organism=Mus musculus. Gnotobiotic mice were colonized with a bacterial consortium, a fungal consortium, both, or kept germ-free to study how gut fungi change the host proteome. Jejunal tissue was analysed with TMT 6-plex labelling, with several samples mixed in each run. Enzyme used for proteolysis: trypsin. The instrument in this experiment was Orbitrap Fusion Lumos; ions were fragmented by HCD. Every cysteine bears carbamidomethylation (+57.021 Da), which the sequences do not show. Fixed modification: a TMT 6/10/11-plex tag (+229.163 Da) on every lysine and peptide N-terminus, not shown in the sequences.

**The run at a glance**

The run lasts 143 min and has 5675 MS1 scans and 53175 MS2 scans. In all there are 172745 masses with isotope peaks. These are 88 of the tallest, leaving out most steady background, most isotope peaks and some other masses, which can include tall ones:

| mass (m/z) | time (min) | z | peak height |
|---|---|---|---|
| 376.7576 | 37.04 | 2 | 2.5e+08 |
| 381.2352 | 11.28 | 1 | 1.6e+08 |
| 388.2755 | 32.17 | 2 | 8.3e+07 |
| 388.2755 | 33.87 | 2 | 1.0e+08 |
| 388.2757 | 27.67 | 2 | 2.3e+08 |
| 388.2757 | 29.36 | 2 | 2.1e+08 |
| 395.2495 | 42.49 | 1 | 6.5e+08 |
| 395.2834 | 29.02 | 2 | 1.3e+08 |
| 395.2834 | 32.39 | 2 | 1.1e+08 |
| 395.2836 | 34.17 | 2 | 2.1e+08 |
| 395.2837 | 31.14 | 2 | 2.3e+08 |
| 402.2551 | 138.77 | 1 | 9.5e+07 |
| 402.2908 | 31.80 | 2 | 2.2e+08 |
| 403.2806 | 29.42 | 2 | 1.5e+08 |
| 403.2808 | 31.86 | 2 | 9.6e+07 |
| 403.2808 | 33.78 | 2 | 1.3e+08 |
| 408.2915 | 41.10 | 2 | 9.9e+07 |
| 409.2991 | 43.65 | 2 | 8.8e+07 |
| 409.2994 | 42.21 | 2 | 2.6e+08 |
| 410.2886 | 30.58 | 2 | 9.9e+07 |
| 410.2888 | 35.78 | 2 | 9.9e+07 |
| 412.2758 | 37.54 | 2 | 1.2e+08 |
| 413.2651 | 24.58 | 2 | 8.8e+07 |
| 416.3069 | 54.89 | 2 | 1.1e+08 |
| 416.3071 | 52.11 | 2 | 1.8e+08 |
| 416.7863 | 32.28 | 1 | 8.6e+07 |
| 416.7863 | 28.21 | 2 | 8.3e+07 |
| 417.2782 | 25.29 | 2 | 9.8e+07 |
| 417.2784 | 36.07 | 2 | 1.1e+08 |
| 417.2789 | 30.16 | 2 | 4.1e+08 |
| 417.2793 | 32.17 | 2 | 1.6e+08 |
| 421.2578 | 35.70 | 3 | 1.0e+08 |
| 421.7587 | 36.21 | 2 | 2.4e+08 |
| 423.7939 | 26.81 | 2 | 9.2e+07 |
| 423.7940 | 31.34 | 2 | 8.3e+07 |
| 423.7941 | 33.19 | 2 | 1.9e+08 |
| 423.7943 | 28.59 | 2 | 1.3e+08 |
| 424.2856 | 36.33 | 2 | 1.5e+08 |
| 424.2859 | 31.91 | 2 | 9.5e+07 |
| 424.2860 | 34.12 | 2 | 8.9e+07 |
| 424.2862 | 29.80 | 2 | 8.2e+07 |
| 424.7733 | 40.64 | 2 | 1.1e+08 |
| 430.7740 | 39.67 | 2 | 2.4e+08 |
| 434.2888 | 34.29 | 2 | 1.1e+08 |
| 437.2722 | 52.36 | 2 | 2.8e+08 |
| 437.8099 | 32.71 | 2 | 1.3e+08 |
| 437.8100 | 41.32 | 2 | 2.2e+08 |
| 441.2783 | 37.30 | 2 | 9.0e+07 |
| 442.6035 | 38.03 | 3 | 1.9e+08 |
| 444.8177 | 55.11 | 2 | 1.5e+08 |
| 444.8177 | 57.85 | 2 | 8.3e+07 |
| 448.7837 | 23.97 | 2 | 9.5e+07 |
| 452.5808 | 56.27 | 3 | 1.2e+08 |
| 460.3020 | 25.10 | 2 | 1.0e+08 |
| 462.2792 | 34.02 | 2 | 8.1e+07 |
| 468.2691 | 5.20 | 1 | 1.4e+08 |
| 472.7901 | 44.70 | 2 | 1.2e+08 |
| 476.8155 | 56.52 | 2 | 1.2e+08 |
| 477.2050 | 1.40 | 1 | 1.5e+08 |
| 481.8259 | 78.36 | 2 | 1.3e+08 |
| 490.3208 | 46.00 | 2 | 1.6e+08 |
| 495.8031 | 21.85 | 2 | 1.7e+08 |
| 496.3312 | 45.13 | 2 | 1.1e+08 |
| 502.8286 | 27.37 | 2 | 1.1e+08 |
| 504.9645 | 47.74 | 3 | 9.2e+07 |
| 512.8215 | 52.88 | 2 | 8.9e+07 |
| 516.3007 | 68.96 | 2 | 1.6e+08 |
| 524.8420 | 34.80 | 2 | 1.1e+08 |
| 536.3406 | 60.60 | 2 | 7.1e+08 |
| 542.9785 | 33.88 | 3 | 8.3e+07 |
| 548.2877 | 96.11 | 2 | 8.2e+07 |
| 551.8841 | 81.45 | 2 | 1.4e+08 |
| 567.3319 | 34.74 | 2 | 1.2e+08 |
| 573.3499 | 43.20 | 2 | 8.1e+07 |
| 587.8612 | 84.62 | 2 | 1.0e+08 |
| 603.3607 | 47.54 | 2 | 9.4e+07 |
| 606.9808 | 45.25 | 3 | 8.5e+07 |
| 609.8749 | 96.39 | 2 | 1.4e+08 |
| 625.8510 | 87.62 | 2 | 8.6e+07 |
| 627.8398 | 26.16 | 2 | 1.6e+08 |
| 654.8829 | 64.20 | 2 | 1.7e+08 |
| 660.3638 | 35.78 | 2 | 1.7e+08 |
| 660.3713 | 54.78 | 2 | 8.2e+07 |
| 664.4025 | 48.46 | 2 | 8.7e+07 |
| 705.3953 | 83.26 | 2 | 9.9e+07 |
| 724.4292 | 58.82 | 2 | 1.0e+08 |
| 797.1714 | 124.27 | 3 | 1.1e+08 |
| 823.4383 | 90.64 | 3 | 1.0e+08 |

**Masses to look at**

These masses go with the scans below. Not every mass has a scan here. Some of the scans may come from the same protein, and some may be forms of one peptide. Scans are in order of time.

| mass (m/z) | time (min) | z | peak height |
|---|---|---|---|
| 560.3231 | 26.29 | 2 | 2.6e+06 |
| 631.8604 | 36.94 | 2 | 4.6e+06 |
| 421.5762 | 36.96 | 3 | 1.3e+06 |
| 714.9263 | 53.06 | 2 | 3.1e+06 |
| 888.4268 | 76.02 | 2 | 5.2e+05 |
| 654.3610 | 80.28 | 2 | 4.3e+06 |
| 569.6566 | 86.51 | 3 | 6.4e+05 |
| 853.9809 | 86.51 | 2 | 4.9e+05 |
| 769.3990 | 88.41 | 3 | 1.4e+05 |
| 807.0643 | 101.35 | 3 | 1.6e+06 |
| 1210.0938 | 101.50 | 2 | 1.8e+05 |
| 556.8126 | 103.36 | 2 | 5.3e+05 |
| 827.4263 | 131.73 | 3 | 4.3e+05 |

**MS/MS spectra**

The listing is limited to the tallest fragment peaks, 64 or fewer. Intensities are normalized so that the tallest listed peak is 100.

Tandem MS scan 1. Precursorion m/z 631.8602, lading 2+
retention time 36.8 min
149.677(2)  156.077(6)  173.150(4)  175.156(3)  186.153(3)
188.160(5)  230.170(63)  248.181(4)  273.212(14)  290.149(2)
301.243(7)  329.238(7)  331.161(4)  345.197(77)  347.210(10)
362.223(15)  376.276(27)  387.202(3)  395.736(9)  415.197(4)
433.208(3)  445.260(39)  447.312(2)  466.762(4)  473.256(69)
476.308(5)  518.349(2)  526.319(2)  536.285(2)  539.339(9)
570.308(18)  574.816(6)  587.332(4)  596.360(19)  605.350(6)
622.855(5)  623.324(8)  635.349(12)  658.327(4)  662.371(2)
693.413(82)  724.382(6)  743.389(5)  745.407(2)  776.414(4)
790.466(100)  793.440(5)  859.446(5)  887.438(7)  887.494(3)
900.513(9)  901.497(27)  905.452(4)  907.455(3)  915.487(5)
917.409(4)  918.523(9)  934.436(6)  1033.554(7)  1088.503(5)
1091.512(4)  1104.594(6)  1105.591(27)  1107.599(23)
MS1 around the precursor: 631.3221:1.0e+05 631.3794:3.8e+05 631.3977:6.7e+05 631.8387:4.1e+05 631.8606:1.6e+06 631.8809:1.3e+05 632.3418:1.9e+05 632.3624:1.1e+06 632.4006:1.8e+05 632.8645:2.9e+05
Top hit: DQPPGYK
Match probability: 99%
Fragment matches:
whole tag	230.170
b1	345.197
y4²⁺	347.210
y1	376.276
y5²⁺	395.736
internal PPGY	415.197
a2	445.260
b2	473.256
y2	539.339
b3	570.308
y3	596.360
p-H2O²⁺	622.855
y4	693.413
b5	724.382
y5	790.466
a6	859.446
b6	887.438
y6-NH3	901.497
y6	918.523

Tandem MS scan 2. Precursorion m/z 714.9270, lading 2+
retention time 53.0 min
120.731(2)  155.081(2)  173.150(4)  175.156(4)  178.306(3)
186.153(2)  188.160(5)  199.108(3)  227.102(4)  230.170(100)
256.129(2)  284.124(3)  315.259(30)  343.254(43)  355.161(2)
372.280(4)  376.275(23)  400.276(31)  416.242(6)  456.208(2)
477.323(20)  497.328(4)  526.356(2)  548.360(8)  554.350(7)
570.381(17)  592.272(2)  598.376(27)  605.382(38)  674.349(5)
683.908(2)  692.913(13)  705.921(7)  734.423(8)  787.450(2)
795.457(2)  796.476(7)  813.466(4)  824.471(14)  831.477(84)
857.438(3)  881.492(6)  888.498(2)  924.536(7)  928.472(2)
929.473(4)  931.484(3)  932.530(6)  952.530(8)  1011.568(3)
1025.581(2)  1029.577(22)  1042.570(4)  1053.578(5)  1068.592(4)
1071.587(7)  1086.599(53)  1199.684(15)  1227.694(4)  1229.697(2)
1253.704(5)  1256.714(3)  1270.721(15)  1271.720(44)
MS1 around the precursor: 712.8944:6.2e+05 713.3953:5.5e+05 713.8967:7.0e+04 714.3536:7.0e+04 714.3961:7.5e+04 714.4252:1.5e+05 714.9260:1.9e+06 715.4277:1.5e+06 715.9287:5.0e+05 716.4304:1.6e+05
Top hit: LGPTPEGATK
Match probability: 99%
Fragment matches:
internal GP	155.081
internal PT	199.108
internal PE	227.102
whole tag	230.170
internal GPT	256.129
internal PEG	284.124
a1	315.259
b1	343.254
internal PEGA	355.161
a2	372.280
y1	376.275
b2	400.276
y6²⁺	416.242
internal PEGAT	456.208
y2	477.323
b3	497.328
y3	548.360
a4	570.381
b4	598.376
y4	605.382
p-H2O²⁺	705.921
y5	734.423
a6	796.476
y6-H2O	813.466
b6	824.471
y6	831.477
b7	881.492
a8	924.536
y7	932.530
b8	952.530
y8-H2O	1011.568
a9	1025.581
y8	1029.577
b9	1053.578
y9-H2O	1068.592
y9	1086.599

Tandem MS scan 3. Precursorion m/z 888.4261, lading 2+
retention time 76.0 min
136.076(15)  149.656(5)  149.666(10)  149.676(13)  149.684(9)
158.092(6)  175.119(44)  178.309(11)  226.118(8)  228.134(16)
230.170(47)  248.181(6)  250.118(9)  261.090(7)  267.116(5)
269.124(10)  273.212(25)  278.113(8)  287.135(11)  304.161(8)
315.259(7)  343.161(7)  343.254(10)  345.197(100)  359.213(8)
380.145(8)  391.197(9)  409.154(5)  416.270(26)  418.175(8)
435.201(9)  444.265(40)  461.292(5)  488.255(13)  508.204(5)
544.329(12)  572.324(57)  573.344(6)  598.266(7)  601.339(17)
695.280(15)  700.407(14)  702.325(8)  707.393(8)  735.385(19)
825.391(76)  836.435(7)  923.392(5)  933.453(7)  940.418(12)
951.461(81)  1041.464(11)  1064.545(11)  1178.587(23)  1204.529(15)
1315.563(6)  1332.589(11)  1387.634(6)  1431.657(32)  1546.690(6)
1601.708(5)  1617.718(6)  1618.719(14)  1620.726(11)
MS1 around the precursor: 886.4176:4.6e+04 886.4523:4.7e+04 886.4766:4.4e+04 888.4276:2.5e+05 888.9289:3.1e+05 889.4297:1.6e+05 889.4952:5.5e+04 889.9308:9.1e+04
Top hit: DVQYTDINYMER
Match probability: 99%
Fragment matches:
Y immonium	136.076
y1-NH3	158.092
y1	175.119
internal VQ	228.134
whole tag	230.170
internal NY-CO	250.118
internal ME	261.090
internal NY	278.113
y2-NH3	287.135
y2	304.161
internal DIN	343.161
b1	345.197
internal YTD	380.145
internal VQY	391.197
internal NYM	409.154
a2	416.270
y3-NH3	418.175
y3	435.201
b2	444.265
internal QYTD	508.204
a3	544.329
b3	572.324
y4	598.266
y5-NH3	695.280
a4	707.393
b4	735.385
y6	825.391
b5	836.435
y7-NH3	923.392
b6-H2O	933.453
y7	940.418
b6	951.461
y8	1041.464
b7	1064.545
b8	1178.587
y9	1204.529
y10-NH3	1315.563
y10	1332.589
y11	1431.657

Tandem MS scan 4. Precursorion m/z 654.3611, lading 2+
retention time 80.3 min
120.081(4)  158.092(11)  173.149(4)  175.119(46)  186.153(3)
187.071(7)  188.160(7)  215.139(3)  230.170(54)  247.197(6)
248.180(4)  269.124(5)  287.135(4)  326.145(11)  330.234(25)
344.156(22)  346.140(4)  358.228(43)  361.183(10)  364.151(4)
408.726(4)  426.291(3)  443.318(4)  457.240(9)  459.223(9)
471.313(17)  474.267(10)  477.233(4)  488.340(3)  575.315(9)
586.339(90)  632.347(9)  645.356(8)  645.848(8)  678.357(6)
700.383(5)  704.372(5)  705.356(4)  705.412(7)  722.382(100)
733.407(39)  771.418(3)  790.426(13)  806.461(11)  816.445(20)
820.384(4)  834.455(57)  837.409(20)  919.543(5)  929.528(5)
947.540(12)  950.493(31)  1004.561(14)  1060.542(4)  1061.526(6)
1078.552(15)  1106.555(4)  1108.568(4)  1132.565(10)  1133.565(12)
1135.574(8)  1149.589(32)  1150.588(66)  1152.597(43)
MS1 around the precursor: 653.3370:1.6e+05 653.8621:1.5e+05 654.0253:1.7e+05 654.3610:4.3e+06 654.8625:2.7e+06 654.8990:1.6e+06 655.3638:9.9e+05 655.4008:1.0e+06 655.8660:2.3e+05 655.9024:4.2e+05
Top hit: QLDFTIGER
Match probability: 99%
Fragment matches:
F immonium	120.081
y1-NH3	158.092
y1	175.119
internal GE	187.071
internal TI	215.139
whole tag	230.170
y2-NH3	287.135
a1	330.234
y3-NH3	344.156
internal DFT-H2O	346.140
b1	358.228
y3	361.183
internal DFT	364.151
a2	443.318
y4-NH3	457.240
b2	471.313
y4	474.267
internal LDFT	477.233
y5	575.315
b3	586.339
p-H2O²⁺	645.356
p-NH3²⁺	645.848
y6-H2O	704.372
y6-NH3	705.356
a4	705.412
y6	722.382
b4	733.407
a5	806.461
b5-H2O	816.445
y7-NH3	820.384
b5	834.455
y7	837.409
a6	919.543
b6-H2O	929.528
b6	947.540
y8	950.493
b7	1004.561

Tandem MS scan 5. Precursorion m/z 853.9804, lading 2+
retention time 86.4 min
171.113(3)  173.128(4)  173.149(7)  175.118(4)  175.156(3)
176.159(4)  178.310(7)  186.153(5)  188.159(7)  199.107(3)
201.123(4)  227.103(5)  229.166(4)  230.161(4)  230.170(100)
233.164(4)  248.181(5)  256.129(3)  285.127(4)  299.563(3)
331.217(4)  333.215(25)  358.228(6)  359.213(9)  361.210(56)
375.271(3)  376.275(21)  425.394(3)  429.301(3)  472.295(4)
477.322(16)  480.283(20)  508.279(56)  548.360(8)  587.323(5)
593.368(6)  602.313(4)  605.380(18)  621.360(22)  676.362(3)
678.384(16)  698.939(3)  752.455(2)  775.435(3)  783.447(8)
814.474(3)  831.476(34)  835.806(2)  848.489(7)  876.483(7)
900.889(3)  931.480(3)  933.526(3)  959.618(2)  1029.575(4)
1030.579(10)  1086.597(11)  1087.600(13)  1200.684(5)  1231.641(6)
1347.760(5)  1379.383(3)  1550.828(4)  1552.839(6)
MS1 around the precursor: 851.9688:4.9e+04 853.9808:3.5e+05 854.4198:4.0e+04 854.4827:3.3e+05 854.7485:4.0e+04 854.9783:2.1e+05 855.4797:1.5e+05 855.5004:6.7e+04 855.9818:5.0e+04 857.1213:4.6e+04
Compared with scan 2, the neutral mass is about 278.11 Da heavier. Recurring here: that scan's y1, y2, y3, y4, y6, y8 and y9. Moved by the same mass: that scan's b1 to 621.360 (b3 here), b2 to 678.384 (b4 here), b3 to 775.435 (b5 here), b4 to 876.483 (b6 here).
Top hit: MFLGPTPEGATK
Match probability: 99%
Fragment matches:
internal LG	171.113
internal PT	199.107
internal PE	227.103
whole tag	230.170
internal GPT	256.129
a1	333.215
b1	361.210
y1	376.275
y2	477.322
a2	480.283
b2	508.279
y3	548.360
a3	593.368
y4	605.380
b3	621.360
b4	678.384
b5	775.435
y6	831.476
a6	848.489
b6	876.483
y8	1029.575
y9	1086.597
y9+i	1087.600

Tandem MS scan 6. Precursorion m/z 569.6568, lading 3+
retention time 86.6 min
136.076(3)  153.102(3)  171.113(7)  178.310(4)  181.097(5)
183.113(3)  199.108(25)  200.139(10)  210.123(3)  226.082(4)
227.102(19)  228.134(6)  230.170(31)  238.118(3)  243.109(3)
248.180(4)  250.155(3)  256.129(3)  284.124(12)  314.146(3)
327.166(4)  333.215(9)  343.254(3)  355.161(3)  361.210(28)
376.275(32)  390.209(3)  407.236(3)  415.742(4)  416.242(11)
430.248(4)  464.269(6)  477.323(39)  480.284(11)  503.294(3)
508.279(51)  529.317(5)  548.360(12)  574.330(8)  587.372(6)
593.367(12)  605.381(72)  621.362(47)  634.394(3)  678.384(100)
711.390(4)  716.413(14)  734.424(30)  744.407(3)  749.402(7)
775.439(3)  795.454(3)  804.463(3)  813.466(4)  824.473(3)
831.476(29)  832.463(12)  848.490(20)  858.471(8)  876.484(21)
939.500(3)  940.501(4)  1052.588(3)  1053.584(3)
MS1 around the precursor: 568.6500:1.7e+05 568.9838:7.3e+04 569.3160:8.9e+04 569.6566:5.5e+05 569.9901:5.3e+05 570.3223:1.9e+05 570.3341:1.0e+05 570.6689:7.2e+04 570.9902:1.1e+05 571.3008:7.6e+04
The same neutral mass as scan 5, in a different charge state and at about the same time. Shared peaks include scan 5's b4, b5, b6, y1, y2, y3, y4 and y6.
Top hit: MFLGPTPEGATK
Match probability: 99%
Fragment matches:
internal LG	171.113
internal PT-H2O	181.097
internal PT	199.108
internal PE	227.102
whole tag	230.170
internal GPT-H2O	238.118
internal GPT	256.129
internal PEG	284.124
a1	333.215
internal PEGA	355.161
b1	361.210
y1	376.275
y6-H2O²⁺	407.236
y6²⁺	416.242
y2	477.323
a2	480.284
b2	508.279
y3	548.360
y4-H2O	587.372
a3	593.367
y4	605.381
b3	621.362
b4	678.384
y5-H2O	716.413
y5	734.424
b5	775.439
y6-H2O	813.466
y6	831.476
a6	848.490
b6-H2O	858.471
b6	876.484

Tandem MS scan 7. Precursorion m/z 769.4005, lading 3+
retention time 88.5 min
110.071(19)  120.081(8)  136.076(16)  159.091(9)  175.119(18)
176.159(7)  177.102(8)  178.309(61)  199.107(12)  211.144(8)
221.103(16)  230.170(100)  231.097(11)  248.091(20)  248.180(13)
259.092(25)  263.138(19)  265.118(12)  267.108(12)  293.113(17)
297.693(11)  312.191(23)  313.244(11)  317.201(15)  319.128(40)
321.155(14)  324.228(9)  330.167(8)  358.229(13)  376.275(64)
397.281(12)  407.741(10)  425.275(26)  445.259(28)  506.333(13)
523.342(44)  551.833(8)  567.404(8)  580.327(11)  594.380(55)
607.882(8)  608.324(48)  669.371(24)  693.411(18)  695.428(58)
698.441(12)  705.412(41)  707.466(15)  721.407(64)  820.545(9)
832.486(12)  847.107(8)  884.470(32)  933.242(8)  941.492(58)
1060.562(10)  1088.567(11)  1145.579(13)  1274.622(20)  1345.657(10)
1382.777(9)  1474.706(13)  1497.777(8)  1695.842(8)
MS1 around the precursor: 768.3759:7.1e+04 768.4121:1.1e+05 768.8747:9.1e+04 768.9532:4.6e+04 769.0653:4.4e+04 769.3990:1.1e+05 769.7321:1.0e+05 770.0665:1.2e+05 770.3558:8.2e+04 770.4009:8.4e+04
Top hit: SQYLYGFGEAEHTAFK
Match probability: 99%
Fragment matches:
H immonium	110.071
F immonium	120.081
Y immonium	136.076
whole tag	230.170
internal EH	267.108
y3²⁺	297.693
b1	317.201
y1	376.275
y5-H2O²⁺	407.741
b2	445.259
y2	523.342
a3	580.327
y3	594.380
b3	608.324
a4	693.411
y4	695.428
b4	721.407
y5	832.486
b5	884.470
b6	941.492
a7	1060.562
b7	1088.567
b8	1145.579
b9	1274.622
b10	1345.657
b11	1474.706

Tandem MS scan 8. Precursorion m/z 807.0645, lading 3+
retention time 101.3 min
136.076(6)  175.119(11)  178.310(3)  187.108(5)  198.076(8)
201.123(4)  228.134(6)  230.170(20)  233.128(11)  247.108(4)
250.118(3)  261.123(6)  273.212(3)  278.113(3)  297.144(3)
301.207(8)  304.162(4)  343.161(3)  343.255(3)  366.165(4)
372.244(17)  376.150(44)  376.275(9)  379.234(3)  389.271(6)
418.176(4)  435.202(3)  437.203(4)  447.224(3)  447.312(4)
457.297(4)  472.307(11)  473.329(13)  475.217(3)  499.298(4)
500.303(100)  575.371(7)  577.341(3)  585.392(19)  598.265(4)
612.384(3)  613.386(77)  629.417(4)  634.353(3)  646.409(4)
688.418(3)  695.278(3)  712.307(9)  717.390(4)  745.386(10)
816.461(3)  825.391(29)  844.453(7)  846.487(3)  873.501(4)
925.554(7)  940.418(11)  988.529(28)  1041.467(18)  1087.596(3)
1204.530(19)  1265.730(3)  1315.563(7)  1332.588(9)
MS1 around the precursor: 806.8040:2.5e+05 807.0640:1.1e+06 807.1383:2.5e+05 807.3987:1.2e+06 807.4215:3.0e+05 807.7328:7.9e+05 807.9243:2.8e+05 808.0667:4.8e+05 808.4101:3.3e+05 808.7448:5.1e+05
Compared with scan 3, this peptide measures about 643.33 Da heavier. Recurring here: scan 3's y2, y3, y4, y6, y7, y8, y9 and y10. Moved by the same mass: that scan's b1 to 988.529 (b7 here), b2 to 1087.596 (b8 here).
Top hit: AAQIPYDVQYTDINYMER
Match probability: 99%
Fragment matches:
Y immonium	136.076
y1	175.119
internal VQ	228.134
whole tag	230.170
internal PY-CO	233.128
internal NY-CO	250.118
internal PY	261.123
a1	273.212
internal NY	278.113
b1	301.207
y2	304.162
internal DVQ	343.161
b2	372.244
internal PYD	376.150
y3-NH3	418.176
y3	435.202
a3	472.307
internal PYDV	475.217
b3	500.303
a4	585.392
y4	598.265
b4	613.386
y5-NH3	695.278
y5	712.307
y6	825.391
b6	873.501
y7	940.418
b7	988.529
y8	1041.467
b8	1087.596
y9	1204.530
y10-NH3	1315.563
y10	1332.588

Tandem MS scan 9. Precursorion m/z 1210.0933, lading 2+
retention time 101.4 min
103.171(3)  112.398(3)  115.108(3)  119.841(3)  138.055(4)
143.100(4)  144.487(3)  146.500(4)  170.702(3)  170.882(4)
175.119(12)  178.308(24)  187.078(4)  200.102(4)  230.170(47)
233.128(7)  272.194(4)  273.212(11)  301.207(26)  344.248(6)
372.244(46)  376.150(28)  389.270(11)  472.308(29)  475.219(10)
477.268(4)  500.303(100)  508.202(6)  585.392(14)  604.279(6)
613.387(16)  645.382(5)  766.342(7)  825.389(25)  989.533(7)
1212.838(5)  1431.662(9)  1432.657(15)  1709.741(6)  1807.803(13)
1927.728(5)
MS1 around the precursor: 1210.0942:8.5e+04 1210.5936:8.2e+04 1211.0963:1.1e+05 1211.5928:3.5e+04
Same neutral mass as scan 8, at another charge and at about the same time. The peaks in common include scan 8's b1, b2, b3, b4, y1 and y6.
Top hit: AAQIPYDVQYTDINYMER
Match probability: 90%
Fragment matches:
y1	175.119
internal AQ	200.102
whole tag	230.170
a1	273.212
b1	301.207
a2	344.248
b2	372.244
internal PYD	376.150
a3	472.308
internal PYDV	475.219
b3	500.303
internal QYTD	508.202
a4	585.392
b4	613.387
internal PYDVQY	766.342
y6	825.389
y11	1431.662
y11+i	1432.657
y13	1709.741

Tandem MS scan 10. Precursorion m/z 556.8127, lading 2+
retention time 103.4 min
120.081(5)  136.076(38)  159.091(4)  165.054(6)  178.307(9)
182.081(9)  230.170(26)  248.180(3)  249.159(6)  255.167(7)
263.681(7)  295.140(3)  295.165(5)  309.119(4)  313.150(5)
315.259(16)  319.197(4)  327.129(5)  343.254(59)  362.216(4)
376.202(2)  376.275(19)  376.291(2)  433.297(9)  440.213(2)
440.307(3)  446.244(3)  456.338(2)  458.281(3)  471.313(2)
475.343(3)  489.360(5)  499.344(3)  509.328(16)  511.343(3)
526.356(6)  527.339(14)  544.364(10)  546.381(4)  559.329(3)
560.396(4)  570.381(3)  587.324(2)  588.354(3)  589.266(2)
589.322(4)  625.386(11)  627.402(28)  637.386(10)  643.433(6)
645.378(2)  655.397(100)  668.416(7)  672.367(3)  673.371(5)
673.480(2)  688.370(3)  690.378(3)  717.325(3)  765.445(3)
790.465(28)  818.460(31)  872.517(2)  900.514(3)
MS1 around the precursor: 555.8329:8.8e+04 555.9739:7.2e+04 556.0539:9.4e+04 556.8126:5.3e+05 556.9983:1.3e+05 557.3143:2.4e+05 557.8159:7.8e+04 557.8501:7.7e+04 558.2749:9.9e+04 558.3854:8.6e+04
Top hit: LPSQYIY
Match probability: 50%
Also possible: LPSQYLY (prob. 50%)
Fragment matches, taking the likeliest candidate:
Y immonium	136.076
y1	182.081
whole tag	230.170
internal PSQ-H2O	295.140
y2	295.165
internal PSQ	313.150
a1	315.259
b1	343.254
b2	440.307
a3	499.344
b3-H2O	509.328
b3	527.339
a4	627.402
b4-H2O	637.386
b4	655.397
a5	790.465
b5	818.460

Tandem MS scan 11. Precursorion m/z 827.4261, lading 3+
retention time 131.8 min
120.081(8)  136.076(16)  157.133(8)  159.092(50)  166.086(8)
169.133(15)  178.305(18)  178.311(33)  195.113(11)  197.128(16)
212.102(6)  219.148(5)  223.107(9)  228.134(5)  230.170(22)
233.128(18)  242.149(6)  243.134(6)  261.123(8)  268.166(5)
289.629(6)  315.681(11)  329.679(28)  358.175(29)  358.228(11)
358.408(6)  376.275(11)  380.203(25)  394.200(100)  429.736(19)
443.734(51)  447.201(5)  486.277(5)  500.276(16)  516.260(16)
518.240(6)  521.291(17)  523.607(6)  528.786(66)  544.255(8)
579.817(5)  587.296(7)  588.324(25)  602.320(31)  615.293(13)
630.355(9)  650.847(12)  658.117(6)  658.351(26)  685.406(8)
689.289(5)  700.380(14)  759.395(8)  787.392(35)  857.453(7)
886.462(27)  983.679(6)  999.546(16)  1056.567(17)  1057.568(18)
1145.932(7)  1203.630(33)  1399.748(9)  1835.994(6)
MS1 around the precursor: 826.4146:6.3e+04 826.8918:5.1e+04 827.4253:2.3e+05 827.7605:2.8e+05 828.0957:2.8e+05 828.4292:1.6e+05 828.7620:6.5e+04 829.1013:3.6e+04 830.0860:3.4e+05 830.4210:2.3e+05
Top hit: QYHEVIGFPVMPPYWALGF
Match probability: 99%
Fragment matches:
F immonium	120.081
Y immonium	136.076
W immonium	159.092
y1	166.086
internal PV-CO	169.133
internal PP	195.113
internal PV	197.128
y2	223.107
whole tag	230.170
internal PY-CO	233.128
internal ALG	242.149
internal PY	261.123
b3²⁺	329.679
internal PPY	358.175
b1	358.228
b4²⁺	394.200
b5²⁺	443.734
internal PYW	447.201
b6²⁺	500.276
internal PYWA	518.240
b2	521.291
b7²⁺	528.786
internal PPYW	544.255
b8²⁺	602.320
internal PPYWA	615.293
a3	630.355
b9²⁺	650.847
b3	658.351
b10²⁺	700.380
a4	759.395
b4	787.392
b5	886.462
b6	999.546
b7	1056.567
b7+i	1057.568
b8	1203.630
b10	1399.748

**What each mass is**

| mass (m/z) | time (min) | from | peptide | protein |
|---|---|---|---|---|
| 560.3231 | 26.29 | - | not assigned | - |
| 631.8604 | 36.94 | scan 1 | DQPPGYK | Sis |
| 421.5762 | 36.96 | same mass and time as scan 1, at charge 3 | DQPPGYK | Sis |
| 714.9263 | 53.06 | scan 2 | LGPTPEGATK | Sis |
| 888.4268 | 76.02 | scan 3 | DVQYTDINYMER | Sis |
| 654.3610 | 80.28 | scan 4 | QLDFTIGER | Sis |
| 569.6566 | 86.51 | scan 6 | MFLGPTPEGATK | Sis |
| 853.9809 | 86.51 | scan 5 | MFLGPTPEGATK | Sis |
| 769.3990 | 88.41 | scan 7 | SQYLYGFGEAEHTAFK | Sis |
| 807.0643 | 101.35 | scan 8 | AAQIPYDVQYTDINYMER | Sis |
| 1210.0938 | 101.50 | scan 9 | AAQIPYDVQYTDINYMER | Sis |
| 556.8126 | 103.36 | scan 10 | LPSQYIY (I or L uncertain) | Sis |
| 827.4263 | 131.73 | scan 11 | QYHEVIGFPVMPPYWALGF | Sis |

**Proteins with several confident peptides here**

- Scans 1, 2, 3, 4, 5, 6, 7, 8, 9, 10 and 11: 9 peptides of Sucrase-isomaltase, intestinal (Sis, F8VQM5). These scans cover residues 1097-1114, 1128-1134, 1187-1217 and 1239-1265 of its 1818 residues.